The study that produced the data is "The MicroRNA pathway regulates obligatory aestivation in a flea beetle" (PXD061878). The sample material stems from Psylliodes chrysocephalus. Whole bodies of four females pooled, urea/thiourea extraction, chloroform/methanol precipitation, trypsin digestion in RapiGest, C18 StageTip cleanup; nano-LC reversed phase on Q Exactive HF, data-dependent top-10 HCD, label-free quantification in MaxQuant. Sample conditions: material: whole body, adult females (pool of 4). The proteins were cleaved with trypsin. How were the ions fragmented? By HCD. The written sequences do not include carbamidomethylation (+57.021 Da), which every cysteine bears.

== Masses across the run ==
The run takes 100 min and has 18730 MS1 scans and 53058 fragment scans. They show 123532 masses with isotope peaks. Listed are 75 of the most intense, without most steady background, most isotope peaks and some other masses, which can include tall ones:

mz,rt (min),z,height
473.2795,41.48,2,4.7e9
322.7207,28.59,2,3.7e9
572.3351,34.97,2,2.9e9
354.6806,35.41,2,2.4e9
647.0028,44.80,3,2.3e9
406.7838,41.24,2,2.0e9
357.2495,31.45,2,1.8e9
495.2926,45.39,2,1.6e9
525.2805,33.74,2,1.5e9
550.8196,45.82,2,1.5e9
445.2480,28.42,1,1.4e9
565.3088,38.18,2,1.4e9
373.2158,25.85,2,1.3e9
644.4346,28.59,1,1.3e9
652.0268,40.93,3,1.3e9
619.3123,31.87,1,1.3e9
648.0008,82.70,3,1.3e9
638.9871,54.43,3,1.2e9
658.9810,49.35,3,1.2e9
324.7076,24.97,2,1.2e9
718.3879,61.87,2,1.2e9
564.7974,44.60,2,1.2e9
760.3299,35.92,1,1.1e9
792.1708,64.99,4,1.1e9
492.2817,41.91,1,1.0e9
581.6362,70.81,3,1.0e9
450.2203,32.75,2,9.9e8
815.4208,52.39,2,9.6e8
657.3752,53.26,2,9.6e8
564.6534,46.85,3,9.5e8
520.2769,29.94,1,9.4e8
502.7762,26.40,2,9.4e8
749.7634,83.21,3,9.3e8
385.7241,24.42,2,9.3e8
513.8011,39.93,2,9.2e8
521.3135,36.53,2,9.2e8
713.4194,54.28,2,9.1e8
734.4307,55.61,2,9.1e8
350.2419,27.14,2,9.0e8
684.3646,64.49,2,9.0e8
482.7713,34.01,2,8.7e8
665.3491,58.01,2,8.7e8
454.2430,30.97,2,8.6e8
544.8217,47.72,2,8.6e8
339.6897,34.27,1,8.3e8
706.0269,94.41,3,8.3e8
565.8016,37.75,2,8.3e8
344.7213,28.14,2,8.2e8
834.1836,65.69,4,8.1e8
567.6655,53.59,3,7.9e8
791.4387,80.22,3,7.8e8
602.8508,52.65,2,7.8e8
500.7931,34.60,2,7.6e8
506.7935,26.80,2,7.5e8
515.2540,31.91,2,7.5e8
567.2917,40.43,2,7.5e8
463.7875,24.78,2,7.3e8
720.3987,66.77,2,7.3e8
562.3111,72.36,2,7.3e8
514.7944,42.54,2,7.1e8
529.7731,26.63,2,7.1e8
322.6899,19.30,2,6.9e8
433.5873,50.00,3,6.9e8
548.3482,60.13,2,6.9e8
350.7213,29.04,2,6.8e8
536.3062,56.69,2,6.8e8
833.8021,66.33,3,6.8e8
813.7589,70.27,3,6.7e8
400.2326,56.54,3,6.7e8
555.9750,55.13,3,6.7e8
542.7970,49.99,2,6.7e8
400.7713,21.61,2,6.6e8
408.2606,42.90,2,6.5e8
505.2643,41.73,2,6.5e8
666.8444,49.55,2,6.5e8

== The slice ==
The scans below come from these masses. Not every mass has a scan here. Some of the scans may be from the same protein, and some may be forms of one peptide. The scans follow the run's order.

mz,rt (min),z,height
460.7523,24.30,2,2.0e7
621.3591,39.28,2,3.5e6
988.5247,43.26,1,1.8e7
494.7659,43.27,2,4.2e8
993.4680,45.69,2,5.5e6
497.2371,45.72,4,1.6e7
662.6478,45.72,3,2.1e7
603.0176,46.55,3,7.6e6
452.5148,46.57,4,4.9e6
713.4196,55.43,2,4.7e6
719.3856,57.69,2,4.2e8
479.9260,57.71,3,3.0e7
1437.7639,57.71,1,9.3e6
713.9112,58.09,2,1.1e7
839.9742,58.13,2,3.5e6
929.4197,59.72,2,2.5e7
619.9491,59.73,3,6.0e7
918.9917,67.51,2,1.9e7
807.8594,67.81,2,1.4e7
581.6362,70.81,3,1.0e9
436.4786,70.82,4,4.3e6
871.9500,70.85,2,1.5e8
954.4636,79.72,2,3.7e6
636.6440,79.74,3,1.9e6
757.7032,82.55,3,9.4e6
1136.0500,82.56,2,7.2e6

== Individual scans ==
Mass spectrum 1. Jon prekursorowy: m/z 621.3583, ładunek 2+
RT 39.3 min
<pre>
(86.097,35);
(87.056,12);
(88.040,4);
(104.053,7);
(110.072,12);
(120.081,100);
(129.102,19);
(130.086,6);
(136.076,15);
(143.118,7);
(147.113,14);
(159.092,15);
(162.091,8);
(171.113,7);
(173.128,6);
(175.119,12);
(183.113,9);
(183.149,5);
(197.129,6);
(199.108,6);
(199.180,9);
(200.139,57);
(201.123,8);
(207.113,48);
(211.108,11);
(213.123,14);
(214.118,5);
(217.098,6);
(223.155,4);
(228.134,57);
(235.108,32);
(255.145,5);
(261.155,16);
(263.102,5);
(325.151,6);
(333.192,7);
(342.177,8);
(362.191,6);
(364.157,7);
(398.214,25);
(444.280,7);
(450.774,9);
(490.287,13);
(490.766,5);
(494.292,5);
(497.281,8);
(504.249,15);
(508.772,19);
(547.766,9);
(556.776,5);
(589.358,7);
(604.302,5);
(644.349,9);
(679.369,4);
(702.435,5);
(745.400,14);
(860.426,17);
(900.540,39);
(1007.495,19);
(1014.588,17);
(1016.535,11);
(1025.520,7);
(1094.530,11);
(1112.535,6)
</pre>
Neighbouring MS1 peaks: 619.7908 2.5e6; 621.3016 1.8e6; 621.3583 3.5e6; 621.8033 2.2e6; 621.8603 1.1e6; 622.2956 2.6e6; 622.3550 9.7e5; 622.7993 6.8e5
Interpreted peaks:
86.097	imm L/I
87.056	a1
129.102	y1-18
130.086	y1-17
147.113	y1
200.139	a2
211.108	b2-17
228.134	b2
325.151	b3-17
342.177	b3
450.774	y8^2+
490.287	y4
589.358	y5
702.435	y6
900.540	y8
1014.588	y9
Best hit: NLNPTLVTIEK
Certainty: confident
Next best: none close

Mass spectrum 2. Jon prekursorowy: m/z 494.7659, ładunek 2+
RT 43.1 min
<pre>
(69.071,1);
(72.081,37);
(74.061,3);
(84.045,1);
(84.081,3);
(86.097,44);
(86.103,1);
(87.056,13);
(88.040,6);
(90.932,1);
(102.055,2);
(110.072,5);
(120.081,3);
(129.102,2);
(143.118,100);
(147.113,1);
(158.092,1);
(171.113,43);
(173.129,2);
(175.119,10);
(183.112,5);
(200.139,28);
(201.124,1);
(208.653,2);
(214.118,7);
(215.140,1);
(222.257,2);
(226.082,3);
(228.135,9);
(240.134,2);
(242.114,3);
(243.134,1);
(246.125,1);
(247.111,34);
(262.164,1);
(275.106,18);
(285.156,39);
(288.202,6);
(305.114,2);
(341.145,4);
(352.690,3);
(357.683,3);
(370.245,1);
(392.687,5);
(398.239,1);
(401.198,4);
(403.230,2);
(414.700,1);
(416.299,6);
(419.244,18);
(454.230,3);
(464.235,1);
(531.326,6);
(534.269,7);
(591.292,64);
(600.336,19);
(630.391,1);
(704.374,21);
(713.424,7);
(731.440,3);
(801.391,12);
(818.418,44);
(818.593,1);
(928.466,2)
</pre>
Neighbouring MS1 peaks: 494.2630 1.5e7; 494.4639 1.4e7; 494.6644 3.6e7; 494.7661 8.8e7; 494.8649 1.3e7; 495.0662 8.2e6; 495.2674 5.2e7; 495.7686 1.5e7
Interpreted peaks:
72.081	imm V
86.097	imm L/I
87.056	imm N
88.040	imm D
143.118	a2
158.092	y1-17
171.113	b2
175.119	y1
200.139	internal-NL-28
214.118	internal-VN
228.135	internal-NL
285.156	b3
288.202	y2
352.690	y6^2+
370.245	a4
398.239	b4
401.198	y7-17^2+
419.244	y3
534.269	y4
591.292	y5
704.374	y6
801.391	y7-17
818.418	y7
Best hit: AVNLGDMLR
Certainty: confident
Next best: none close

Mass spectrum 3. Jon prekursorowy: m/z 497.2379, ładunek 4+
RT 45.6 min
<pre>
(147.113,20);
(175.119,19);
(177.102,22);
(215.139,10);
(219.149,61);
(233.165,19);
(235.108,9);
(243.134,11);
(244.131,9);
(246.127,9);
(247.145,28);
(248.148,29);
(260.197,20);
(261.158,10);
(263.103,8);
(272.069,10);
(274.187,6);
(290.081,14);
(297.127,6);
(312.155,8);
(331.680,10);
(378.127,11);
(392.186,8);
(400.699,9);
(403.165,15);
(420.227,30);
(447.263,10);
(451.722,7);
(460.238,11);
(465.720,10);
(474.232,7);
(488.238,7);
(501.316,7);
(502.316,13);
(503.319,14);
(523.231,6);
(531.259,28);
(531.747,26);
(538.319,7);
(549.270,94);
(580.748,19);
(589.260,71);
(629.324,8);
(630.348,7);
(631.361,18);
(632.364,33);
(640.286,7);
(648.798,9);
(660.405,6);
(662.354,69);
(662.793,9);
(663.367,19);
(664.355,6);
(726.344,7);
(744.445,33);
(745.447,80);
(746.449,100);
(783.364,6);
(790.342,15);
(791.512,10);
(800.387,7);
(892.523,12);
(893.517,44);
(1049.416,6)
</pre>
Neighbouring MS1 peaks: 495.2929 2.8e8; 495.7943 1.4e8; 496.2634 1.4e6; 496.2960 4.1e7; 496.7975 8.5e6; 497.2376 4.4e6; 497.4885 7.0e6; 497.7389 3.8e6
Interpreted peaks:
147.113	y1
244.131	b2
260.197	y2
331.680	y5^2+
378.127	internal-FDD
392.186	b7-17^2+
400.699	b7^2+
403.165	internal-LEC
420.227	y3
465.720	b8-17^2+
474.232	b8^2+
523.231	b9-17^2+
531.259	y4-18
531.747	b9^2+
549.270	y4
580.748	b10-17^2+
589.260	b10^2+
629.324	b5
662.354	y5
662.793	b11^2+
783.364	b7-17
800.387	b7
Best hit: KDKEQGNFDDFLECLK
Certainty: confident
Next best: none close

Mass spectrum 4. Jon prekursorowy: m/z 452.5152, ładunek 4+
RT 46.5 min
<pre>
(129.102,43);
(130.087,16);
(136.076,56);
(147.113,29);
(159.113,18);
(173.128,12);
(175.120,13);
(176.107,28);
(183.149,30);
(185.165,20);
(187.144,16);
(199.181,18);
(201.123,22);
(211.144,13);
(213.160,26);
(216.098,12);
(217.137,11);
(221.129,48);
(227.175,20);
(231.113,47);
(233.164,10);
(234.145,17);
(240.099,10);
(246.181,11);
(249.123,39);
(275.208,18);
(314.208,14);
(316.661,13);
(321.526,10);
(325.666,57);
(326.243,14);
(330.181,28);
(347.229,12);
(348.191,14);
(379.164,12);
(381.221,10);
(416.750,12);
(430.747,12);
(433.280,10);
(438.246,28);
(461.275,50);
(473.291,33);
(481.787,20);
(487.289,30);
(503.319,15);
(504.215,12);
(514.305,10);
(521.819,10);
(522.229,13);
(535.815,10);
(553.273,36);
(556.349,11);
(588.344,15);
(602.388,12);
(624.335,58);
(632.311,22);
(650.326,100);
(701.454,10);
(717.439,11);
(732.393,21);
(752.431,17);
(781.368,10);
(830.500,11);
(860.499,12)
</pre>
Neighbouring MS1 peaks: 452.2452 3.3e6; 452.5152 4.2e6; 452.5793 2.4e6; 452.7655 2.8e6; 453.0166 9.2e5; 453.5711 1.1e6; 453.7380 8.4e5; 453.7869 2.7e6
Interpreted peaks:
129.102	y1-18
130.087	y1-17
136.076	imm Y
147.113	y1
246.181	y2
379.164	internal-YSQ
430.747	b7^2+
461.275	y4
487.289	b8^2+
535.815	b9^2+
624.335	y5
Best hit: KLKVDEFLPIYSQVK
Certainty: confident
Next best: none close
Probable second peptide in the scan: EFTFEVVIDKK, 3+, precursor 452.25. Ions: y2 275.208, y4 503.319, y5 602.388, y6 701.454, y7 830.500

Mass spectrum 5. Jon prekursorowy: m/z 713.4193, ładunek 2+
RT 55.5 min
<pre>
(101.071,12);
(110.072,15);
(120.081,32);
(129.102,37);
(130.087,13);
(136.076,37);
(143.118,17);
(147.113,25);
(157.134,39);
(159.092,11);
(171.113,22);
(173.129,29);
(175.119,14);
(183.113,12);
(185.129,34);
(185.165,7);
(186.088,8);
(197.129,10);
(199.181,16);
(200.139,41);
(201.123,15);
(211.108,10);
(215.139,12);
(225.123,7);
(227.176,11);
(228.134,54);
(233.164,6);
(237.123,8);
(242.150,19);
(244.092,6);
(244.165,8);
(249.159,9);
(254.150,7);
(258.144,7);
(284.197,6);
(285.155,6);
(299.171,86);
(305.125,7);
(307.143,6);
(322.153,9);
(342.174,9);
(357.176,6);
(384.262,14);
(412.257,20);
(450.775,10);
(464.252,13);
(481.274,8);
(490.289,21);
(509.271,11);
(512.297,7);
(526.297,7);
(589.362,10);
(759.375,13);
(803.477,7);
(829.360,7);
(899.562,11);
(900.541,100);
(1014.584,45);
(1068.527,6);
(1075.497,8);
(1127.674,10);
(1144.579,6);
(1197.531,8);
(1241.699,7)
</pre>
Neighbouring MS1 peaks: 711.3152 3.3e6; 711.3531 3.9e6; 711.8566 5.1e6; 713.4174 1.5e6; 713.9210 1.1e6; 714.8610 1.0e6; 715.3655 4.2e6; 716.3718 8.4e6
Relative to scan 1, the neutral mass is about 184.12 Da heavier. Shared peaks include that scan's y1, y4, y5, y8, y8^2+ and y9. Moved by the same mass: scan 1's b2 to 412.257 (b4 here), b3 to 526.297 (b5 here).
Interpreted peaks:
129.102	y1-18
130.087	y1-17
147.113	y1
157.134	a2
173.129	internal-VT-28
183.113	internal-VT-18
185.129	b2
197.129	internal-TL-18
200.139	internal-LN-28
201.123	internal-VT
215.139	internal-TL
228.134	internal-LN
258.144	y2-18
299.171	b3
384.262	a4
412.257	b4
450.775	y8^2+
490.289	y4
509.271	b5-17
526.297	b5
589.362	y5
900.541	y8
1014.584	y9
1127.674	y10
1241.699	y11
Best hit: ALNLNPTLVTIEK
Certainty: confident
Next best: none close

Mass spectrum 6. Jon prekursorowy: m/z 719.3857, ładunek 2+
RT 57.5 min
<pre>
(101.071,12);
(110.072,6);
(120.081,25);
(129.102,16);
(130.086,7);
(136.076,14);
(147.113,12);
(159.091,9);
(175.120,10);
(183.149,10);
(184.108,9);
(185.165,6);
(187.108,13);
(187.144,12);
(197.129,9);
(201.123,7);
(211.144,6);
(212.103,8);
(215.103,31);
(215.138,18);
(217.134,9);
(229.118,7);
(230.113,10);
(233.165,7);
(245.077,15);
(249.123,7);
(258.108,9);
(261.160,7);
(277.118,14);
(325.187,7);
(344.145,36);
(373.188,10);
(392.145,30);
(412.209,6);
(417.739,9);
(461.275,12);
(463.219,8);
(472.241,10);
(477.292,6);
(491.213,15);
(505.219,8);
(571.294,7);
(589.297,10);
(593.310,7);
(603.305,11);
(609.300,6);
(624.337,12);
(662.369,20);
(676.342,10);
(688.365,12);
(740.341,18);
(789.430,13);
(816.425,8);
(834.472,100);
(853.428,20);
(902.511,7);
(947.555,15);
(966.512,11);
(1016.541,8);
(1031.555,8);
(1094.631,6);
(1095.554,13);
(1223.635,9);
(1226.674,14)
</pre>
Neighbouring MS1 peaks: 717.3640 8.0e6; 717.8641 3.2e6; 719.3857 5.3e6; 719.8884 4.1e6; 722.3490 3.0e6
Relative to scan 4, the neutral mass is about 369.27 Da lighter. The peaks in common include that scan's y1, y4 and y5.
Interpreted peaks:
101.071	imm Q
120.081	imm F
129.102	y1-18
130.086	y1-17
136.076	imm Y
147.113	y1
187.108	a2
215.103	b2
344.145	b3
392.145	internal-DEF
417.739	y7^2+
461.275	y4
463.219	a4
491.213	b4
589.297	internal-PIYSQ
624.337	y5
688.365	internal-PIYSQV
834.472	y7
947.555	y8
1094.631	y9
Best hit: VDEFLPIYSQVK
Certainty: confident
Next best: none close
Probable second peptide in the scan: LTQELLMSLSM(+15.99)R, 2+, precursor 719.38. Ions: y1 175.120, b2 215.138, b4 472.241, y5 609.300, y6 740.341, y7 853.428, y8 966.512, y9 1095.554

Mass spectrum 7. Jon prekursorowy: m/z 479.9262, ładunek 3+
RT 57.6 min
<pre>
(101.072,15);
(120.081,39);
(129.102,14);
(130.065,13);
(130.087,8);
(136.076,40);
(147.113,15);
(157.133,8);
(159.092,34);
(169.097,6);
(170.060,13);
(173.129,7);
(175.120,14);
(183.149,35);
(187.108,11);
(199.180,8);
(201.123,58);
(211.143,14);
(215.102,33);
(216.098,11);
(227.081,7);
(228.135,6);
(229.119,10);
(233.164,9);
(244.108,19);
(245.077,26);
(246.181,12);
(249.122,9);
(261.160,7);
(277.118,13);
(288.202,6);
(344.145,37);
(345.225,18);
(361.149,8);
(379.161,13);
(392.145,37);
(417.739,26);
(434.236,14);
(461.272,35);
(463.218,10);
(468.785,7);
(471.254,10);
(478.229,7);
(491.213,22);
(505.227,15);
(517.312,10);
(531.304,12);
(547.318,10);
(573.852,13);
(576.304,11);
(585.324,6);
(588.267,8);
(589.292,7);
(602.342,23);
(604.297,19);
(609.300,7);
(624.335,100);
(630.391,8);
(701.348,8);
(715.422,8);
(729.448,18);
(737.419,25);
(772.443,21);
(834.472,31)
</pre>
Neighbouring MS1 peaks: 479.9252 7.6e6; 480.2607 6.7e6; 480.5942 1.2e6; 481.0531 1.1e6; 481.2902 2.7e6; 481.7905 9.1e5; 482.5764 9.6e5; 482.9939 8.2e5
The same neutral mass as scan 6, in a different charge state and at about the same time. Recurring here: that scan's b2, b3, b4, y1, y4, y5, y7 and y7^2+.
Interpreted peaks:
101.072	imm Q
120.081	imm F
129.102	y1-18
130.087	y1-17
136.076	imm Y
147.113	y1
183.149	internal-LP-28
187.108	a2
211.143	internal-LP
215.102	b2
216.098	internal-SQ
228.135	internal-QV
233.164	internal-FL-28
245.077	internal-DE
246.181	y2
249.122	internal-EF-28
261.160	internal-FL
277.118	internal-EF
344.145	b3
361.149	internal-YSQ-18
379.161	internal-YSQ
392.145	internal-DEF
417.739	y7^2+
461.272	y4
463.218	a4
478.229	internal-YSQV
491.213	b4
505.227	internal-DEFL
576.304	a5
604.297	b5
624.335	y5
701.348	b6
737.419	y6
834.472	y7
Best hit: VDEFLPIYSQVK
Certainty: confident
Next best: none close

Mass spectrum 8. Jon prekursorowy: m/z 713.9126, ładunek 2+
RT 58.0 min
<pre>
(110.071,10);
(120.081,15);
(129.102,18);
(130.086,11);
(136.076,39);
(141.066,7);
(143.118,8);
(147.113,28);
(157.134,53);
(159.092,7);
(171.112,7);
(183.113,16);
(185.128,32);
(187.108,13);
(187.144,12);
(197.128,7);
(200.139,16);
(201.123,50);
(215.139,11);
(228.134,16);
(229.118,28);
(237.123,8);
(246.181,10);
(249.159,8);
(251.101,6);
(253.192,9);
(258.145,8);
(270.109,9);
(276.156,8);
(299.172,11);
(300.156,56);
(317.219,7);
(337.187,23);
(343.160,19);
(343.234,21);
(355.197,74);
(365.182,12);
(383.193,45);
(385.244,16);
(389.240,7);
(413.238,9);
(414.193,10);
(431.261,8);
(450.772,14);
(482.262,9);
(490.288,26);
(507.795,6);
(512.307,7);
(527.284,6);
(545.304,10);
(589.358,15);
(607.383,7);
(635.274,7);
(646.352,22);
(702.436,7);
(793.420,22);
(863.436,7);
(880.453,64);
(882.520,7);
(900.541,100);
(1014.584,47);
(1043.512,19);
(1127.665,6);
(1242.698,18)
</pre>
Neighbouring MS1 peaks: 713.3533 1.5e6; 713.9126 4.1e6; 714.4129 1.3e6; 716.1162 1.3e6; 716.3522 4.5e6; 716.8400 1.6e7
Relative to scan 5, the neutral mass is about 0.99 Da heavier. The peaks in common include scan 5's b2, y1, y4, y5, y8, y8^2+, y9 and y10. Moved by the same mass: that scan's b3 to 300.156, b4 to 413.238, b5 to 527.284, y11 to 1242.698.
Interpreted peaks:
129.102	y1-18
130.086	y1-17
147.113	y1
157.134	a2
185.128	b2
258.145	y2-18
276.156	y2
300.156	b3
343.160	internal-N(+0.98)LN
385.244	a4
389.240	y3
413.238	b4
450.772	y8^2+
490.288	y4
507.795	y9^2+
512.307	internal-PTLVT
527.284	b5
589.358	y5
702.436	y6
882.520	y8-18
900.541	y8
1014.584	y9
1127.665	y10
1242.698	y11
Best hit: ALN(+0.98)LNPTLVTIEK
Certainty: confident
Next best: none close

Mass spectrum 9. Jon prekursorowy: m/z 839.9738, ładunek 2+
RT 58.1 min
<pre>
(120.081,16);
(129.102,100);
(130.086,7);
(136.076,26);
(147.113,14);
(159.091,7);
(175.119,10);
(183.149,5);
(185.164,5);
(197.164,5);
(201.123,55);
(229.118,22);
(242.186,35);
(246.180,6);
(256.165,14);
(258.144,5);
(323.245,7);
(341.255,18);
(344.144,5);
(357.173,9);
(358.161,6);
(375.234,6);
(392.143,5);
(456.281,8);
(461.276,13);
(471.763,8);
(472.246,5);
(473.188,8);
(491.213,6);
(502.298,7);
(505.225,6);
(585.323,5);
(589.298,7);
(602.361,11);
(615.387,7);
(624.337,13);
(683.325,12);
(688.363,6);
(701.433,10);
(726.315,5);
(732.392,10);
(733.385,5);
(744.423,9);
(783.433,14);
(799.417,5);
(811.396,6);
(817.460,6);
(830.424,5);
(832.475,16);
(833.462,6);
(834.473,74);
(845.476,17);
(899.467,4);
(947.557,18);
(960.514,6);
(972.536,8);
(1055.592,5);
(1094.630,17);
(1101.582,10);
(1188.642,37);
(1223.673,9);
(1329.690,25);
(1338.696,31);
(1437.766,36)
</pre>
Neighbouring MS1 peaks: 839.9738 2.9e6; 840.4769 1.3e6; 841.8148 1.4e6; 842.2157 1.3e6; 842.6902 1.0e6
Relative to scan 4, the neutral mass is about 128.10 Da lighter. The peaks in common include that scan's y1, y2, y4 and y5. Shifted by that mass, divided by the ion's charge: scan 4's b9^2+ to 471.763 (b8^2+ here).
Interpreted peaks:
120.081	imm F
129.102	y1-18
130.086	y1-17
136.076	imm Y
147.113	y1
242.186	b2
246.180	y2
323.245	b3-18
341.255	b3
344.144	internal-VDE
392.143	internal-DEF
456.281	b4
461.276	y4
471.763	b8^2+
491.213	internal-VDEF
585.323	b5
589.298	internal-PIYSQ
624.337	y5
688.363	internal-PIYSQV
732.392	b6
783.433	y13^2+
834.473	y7
845.476	b7
947.557	y8
1094.630	y9
1223.673	y10
1338.696	y11
1437.766	y12
Best hit: LKVDEFLPIYSQVK
Certainty: confident
Next best: none close

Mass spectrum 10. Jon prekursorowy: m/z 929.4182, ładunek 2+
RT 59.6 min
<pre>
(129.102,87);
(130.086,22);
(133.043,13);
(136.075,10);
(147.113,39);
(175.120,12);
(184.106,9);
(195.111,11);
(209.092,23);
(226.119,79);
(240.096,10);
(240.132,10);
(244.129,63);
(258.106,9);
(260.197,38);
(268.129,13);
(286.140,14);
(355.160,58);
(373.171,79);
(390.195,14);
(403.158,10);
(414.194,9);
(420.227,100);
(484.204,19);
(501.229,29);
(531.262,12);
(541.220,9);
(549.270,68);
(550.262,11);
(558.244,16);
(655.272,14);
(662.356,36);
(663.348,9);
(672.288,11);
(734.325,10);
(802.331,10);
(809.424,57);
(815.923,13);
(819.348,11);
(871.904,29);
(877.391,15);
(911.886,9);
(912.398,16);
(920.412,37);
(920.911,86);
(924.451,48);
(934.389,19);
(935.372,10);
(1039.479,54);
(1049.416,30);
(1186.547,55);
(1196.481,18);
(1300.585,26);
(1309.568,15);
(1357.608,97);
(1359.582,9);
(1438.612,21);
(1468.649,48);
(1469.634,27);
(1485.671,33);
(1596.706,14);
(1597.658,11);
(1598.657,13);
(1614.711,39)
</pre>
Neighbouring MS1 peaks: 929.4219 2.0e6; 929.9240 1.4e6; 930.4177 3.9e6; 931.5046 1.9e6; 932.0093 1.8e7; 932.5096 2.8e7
Relative to scan 3, the neutral mass is about 128.10 Da lighter. Recurring here: scan 3's y1, y2, y3, y4 and y5. Shifted by that mass: that scan's b5 to 501.229 (b4 here), b7 to 672.288 (b6 here).
Interpreted peaks:
129.102	y1-18
130.086	y1-17
133.043	imm C(cam)
147.113	y1
226.119	b2-18
240.096	internal-EQ-18
244.129	b2
258.106	internal-EQ
260.197	y2
355.160	b3-18
373.171	b3
420.227	y3
484.204	b4-17
501.229	b4
531.262	y4-18
541.220	b5-17
549.270	y4
655.272	b6-17
662.356	y5
672.288	b6
734.325	y12-18^2+
802.331	b7-17
809.424	y6
871.904	y14^2+
920.412	parent-18^2+
920.911	parent-17^2+
924.451	y7
934.389	b8
1039.479	y8
1049.416	b9
1186.547	y9
1196.481	b10
1300.585	y10
1309.568	b11
1357.608	y11
1438.612	b12
1468.649	y12-17
1485.671	y12
1596.706	y13-18
1614.711	y13
Best hit: DKEQGNFDDFLECLK
Certainty: confident
Next best: none close

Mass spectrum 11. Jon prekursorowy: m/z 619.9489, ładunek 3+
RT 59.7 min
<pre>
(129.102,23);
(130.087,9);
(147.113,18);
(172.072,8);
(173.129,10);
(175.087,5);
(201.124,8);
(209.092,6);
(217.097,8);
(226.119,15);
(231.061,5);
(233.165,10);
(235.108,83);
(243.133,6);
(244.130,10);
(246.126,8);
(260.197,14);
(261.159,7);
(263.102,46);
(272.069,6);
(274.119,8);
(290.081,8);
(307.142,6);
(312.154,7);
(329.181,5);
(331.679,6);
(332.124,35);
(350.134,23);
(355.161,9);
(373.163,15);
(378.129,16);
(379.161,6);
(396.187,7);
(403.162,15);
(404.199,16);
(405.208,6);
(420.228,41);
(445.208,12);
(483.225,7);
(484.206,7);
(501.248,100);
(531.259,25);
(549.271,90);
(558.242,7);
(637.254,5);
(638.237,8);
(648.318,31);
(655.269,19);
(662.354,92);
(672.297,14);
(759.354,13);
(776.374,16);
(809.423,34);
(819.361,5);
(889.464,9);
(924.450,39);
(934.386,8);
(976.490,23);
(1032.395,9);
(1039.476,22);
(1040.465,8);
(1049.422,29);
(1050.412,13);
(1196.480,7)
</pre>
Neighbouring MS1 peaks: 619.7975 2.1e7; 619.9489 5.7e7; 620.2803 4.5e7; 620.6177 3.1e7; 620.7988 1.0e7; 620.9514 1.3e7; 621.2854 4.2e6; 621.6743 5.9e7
The same neutral mass as scan 10, at another charge and at about the same time. The peaks in common include that scan's y1, y2, y3, y4, y5, y6, y7 and y8.
Interpreted peaks:
129.102	y1-18
130.087	y1-17
147.113	y1
172.072	internal-GN
226.119	b2-18
231.061	internal-DD
233.165	internal-FL-28
243.133	internal-LE
244.130	b2
260.197	y2
261.159	internal-FL
272.069	internal-EC-18
290.081	internal-EC
331.679	y5^2+
355.161	b3-18
378.129	internal-FDD
403.162	internal-LEC
420.228	y3
483.225	b4-18
484.206	b4-17
531.259	y4-18
549.271	y4
655.269	b6-17
662.354	y5
672.297	b6
809.423	y6
819.361	b7
924.450	y7
934.386	b8
1032.395	b9-17
1039.476	y8
1049.422	b9
1196.480	b10
Best hit: DKEQGNFDDFLECLK
Certainty: confident
Next best: none close
Probable second peptide in the scan: DFSLQFPPCK, 2+, precursor 619.80. Ions: b2 263.102, y2 307.142, b3 350.134, y3 404.199, y4 501.248, y5 648.318, y6 776.374, y7 889.464, y8 976.490

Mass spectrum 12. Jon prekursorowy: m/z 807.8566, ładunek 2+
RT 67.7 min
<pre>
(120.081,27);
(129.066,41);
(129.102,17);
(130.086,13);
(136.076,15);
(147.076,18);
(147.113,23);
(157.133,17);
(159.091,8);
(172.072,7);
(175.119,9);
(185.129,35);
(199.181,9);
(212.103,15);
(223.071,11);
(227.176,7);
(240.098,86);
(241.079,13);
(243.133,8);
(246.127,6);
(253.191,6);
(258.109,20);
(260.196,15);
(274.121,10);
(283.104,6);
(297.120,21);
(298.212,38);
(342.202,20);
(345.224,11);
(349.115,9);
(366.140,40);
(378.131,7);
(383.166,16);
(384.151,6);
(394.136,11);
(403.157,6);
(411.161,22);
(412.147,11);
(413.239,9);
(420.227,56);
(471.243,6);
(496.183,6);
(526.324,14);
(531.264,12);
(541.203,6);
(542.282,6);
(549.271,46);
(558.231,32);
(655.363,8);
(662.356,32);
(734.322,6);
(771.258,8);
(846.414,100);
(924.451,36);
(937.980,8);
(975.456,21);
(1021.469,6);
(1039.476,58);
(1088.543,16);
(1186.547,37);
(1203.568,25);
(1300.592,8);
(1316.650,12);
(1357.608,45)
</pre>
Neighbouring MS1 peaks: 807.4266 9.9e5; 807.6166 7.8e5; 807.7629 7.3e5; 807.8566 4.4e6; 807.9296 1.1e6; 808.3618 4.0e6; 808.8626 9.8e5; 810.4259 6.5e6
Against scan 10, this peptide measures about 243.12 Da lighter. Shared peaks include scan 10's y3, y4, y5, y7, y8, y9, y10 and y11. Shifted by that mass: that scan's b4 to 258.109 (b2 here).
Interpreted peaks:
120.081	imm F
129.102	y1-18
130.086	y1-17
147.113	y1
172.072	internal-GN
240.098	b2-18
241.079	b2-17
243.133	internal-LE
246.127	internal-CL-28
258.109	b2
260.196	y2
274.121	internal-CL
297.120	b3-18
378.131	internal-FDD
411.161	b4-18
412.147	b4-17
420.227	y3
531.264	y4-18
549.271	y4
558.231	b5-18
662.356	y5
924.451	y7
1021.469	y8-18
1039.476	y8
1186.547	y9
1300.592	y10
1357.608	y11
Best hit: EQGNFDDFLECLK
Certainty: confident
Next best: none close
Probable second peptide in the scan: AILLDLEPGTMDAVR, 2+, precursor 807.43. Ions: y1 175.119, b2 185.129, b3 298.212, y3 345.224, b5 526.324, y8 846.414, y9 975.456, y10 1088.543, y11 1203.568, y12 1316.650

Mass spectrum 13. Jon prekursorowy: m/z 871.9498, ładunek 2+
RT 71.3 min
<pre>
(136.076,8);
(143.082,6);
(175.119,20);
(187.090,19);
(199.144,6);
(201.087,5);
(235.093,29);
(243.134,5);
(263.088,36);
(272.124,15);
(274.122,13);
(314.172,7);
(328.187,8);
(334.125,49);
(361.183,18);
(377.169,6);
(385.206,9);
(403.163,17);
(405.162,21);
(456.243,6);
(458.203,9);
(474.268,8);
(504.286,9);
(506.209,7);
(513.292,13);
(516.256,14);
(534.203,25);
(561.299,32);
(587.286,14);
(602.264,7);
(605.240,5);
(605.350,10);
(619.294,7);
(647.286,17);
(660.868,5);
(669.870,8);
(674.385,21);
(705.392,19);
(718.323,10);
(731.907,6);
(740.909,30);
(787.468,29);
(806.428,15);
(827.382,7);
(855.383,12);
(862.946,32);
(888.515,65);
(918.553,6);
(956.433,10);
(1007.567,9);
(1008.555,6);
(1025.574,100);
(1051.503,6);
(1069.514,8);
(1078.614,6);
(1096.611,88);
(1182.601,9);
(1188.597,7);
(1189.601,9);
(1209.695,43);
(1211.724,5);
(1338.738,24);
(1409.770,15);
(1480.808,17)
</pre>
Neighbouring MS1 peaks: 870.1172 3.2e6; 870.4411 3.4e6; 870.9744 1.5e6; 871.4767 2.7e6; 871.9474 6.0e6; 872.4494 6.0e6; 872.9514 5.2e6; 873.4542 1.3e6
Interpreted peaks:
143.082	internal-AA
175.119	y1
201.087	internal-AE
235.093	a2
243.134	internal-EL
263.088	b2
272.124	internal-AAE
274.122	internal-MAA
314.172	internal-AEL
334.125	b3
361.183	y3
377.169	a4
385.206	internal-AAEL
403.163	internal-MAAE
405.162	b4
474.268	y4
504.286	y9-18^2+
506.209	a5
513.292	y9^2+
534.203	b5
561.299	y5
605.350	y11^2+
619.294	a6
647.286	b6
660.868	y12-18^2+
669.870	y12^2+
674.385	y6
705.392	y13^2+
718.323	b7
731.907	y14-18^2+
740.909	y14^2+
787.468	y7
806.428	y15^2+
855.383	b8
862.946	parent-18^2+
888.515	y8
956.433	b9
1007.567	y9-18
1008.555	y9-17
1025.574	y9
1051.503	b10-18
1069.514	b10
1096.611	y10
1182.601	b11
1209.695	y11
1338.738	y12
1409.770	y13
1480.808	y14
Best hit: MMAAELAHTLLSLGER
Certainty: confident
Next best: none close

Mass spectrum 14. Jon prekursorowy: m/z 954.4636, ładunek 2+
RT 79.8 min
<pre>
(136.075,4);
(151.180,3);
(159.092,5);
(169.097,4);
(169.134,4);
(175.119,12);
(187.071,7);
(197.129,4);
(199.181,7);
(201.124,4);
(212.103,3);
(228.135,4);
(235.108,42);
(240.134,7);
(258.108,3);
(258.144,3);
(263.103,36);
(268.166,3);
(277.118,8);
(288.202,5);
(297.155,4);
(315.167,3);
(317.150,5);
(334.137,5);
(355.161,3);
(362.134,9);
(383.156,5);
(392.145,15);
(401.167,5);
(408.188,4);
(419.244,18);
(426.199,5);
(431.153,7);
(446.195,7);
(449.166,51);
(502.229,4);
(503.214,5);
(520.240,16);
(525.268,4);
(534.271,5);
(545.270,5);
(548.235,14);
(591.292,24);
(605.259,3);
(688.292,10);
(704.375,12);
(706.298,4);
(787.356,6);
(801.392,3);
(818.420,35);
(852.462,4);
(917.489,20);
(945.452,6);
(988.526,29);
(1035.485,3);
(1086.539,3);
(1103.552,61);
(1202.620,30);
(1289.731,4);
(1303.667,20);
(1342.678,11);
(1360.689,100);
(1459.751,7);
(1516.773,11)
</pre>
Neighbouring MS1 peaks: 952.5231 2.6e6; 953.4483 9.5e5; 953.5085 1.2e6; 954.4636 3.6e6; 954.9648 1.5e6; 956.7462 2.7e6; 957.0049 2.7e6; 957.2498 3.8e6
Compared with scan 2, this peptide measures about 919.40 Da heavier. The peaks in common include scan 2's y1, y2, y3, y4, y5, y6 and y7.
Interpreted peaks:
175.119	y1
187.071	internal-EG
201.124	internal-TV
228.135	internal-NL
235.108	a2
240.134	internal-VGT-18
258.144	internal-VGT
263.103	b2
277.118	internal-FE
288.202	y2
315.167	internal-GVGT
392.145	b3
419.244	y3
431.153	b4-18
449.166	b4
520.240	a5
534.271	y4
548.235	b5
591.292	y5
605.259	b6
688.292	b7-18
704.375	y6
706.298	b7
787.356	b8-18
801.392	y7-17
818.420	y7
917.489	y8
945.452	parent-18^2+
988.526	y9
1103.552	y10
1202.620	y11
1303.667	y12
1342.678	y13-18
1360.689	y13
1459.751	y14
1516.773	y15
Best hit: DFEGVGTVDAVNLGDMLR
Certainty: confident
Next best: none close

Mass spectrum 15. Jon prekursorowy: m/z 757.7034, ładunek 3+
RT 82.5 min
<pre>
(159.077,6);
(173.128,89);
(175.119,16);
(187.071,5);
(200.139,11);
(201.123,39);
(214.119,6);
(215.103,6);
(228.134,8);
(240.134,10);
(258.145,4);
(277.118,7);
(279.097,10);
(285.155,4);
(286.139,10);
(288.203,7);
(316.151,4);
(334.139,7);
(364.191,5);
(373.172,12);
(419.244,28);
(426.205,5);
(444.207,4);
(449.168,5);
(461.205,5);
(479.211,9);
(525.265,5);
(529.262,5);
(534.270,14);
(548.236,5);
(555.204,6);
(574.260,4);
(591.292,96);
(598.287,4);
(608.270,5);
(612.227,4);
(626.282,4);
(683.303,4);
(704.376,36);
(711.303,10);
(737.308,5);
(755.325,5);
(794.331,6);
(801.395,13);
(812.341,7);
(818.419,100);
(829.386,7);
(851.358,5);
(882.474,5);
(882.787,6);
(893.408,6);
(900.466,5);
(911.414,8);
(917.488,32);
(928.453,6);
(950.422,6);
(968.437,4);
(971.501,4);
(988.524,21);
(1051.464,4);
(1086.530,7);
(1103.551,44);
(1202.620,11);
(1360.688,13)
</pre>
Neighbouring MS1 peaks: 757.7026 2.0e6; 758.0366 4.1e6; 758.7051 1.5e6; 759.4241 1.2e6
Against scan 14, this peptide measures about 363.18 Da heavier. Shared peaks include scan 14's y5, y6, y7, y8, y9, y10, y11 and y13. Moved by the same mass: that scan's b2 to 626.282 (b5 here), b3 to 755.325 (b6 here), b4 to 812.341 (b7 here), b5 to 911.414 (b8 here), b6 to 968.437 (b9 here).
Interpreted peaks:
159.077	internal-GT
173.128	a2
175.119	y1
187.071	internal-EG
200.139	internal-NL-28
201.123	b2
214.119	internal-VN
215.103	internal-VD
228.134	internal-NL
240.134	internal-VGT-18
258.145	internal-VGT
277.118	internal-FE
279.097	internal-YD
285.155	internal-AVN
286.139	internal-EGV
288.203	y2
316.151	internal-TVD
334.139	internal-FEG
364.191	b3
373.172	internal-GTVD
419.244	y3
449.168	internal-DFEG
461.205	b4-18
479.211	b4
534.270	y4
574.260	y5-17
591.292	y5
598.287	a5
608.270	b5-18
626.282	b5
704.376	y6
737.308	b6-18
755.325	b6
794.331	b7-18
801.395	y7-17
812.341	b7
818.419	y7
893.408	b8-18
900.466	y8-17
911.414	b8
917.488	y8
950.422	b9-18
968.437	b9
971.501	y9-17
988.524	y9
1051.464	b10-18
1086.530	y10-17
1103.551	y10
1202.620	y11
1360.688	y13
Best hit: SIYDFEGVGTVDAVNLGDMLR
Certainty: confident
Next best: none close

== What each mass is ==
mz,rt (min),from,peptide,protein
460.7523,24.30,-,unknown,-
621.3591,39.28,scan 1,NLNPTLVTIEK,Myosin light chain alkali (A0A9P0GK47)
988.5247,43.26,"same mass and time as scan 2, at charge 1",AVNLGDMLR,Myosin light chain alkali (A0A9P0GK47)
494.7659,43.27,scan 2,AVNLGDMLR,Myosin light chain alkali (A0A9P0GK47)
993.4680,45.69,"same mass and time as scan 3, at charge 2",KDKEQGNFDDFLECLK,Myosin light chain alkali (A0A9P0GK47)
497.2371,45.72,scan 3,KDKEQGNFDDFLECLK,Myosin light chain alkali (A0A9P0GK47)
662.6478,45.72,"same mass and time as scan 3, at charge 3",KDKEQGNFDDFLECLK,Myosin light chain alkali (A0A9P0GK47)
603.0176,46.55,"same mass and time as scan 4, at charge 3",KLKVDEFLPIYSQVK,Myosin light chain alkali (A0A9P0GK47)
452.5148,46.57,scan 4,KLKVDEFLPIYSQVK,Myosin light chain alkali (A0A9P0GK47)
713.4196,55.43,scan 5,ALNLNPTLVTIEK,Myosin light chain alkali (A0A9P0GK47)
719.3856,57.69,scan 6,VDEFLPIYSQVK,Myosin light chain alkali (A0A9P0GK47)
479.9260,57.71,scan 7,VDEFLPIYSQVK,Myosin light chain alkali (A0A9P0GK47)
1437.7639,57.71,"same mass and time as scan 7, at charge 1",VDEFLPIYSQVK,Myosin light chain alkali (A0A9P0GK47)
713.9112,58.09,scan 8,ALN(+0.98)LNPTLVTIEK,Myosin light chain alkali (A0A9P0GK47)
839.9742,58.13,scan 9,LKVDEFLPIYSQVK,Myosin light chain alkali (A0A9P0GK47)
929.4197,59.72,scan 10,DKEQGNFDDFLECLK,Myosin light chain alkali (A0A9P0GK47)
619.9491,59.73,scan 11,DKEQGNFDDFLECLK,Myosin light chain alkali (A0A9P0GK47)
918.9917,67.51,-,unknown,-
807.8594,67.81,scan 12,EQGNFDDFLECLK,Myosin light chain alkali (A0A9P0GK47)
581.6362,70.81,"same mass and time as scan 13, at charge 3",MMAAELAHTLLSLGER,Myosin light chain alkali (A0A9P0GK47)
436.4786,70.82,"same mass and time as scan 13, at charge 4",MMAAELAHTLLSLGER,Myosin light chain alkali (A0A9P0GK47)
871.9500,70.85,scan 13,MMAAELAHTLLSLGER,Myosin light chain alkali (A0A9P0GK47)
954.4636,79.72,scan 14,DFEGVGTVDAVNLGDMLR,Myosin light chain alkali (A0A9P0GK47)
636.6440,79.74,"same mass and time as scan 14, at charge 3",DFEGVGTVDAVNLGDMLR,Myosin light chain alkali (A0A9P0GK47)
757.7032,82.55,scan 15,SIYDFEGVGTVDAVNLGDMLR,Myosin light chain alkali (A0A9P0GK47)
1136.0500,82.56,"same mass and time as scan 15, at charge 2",SIYDFEGVGTVDAVNLGDMLR,Myosin light chain alkali (A0A9P0GK47)

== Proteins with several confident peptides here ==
- Scans 1, 2, 3, 4, 5, 6, 7, 8, 9, 10, 11, 12, 13, 14 and 15: 12 peptides of Myosin light chain alkali (PSYICH_LOCUS12988, A0A9P0GK47). These scans cover residues 17-50, 61-91 and 101-116 of its 150 residues.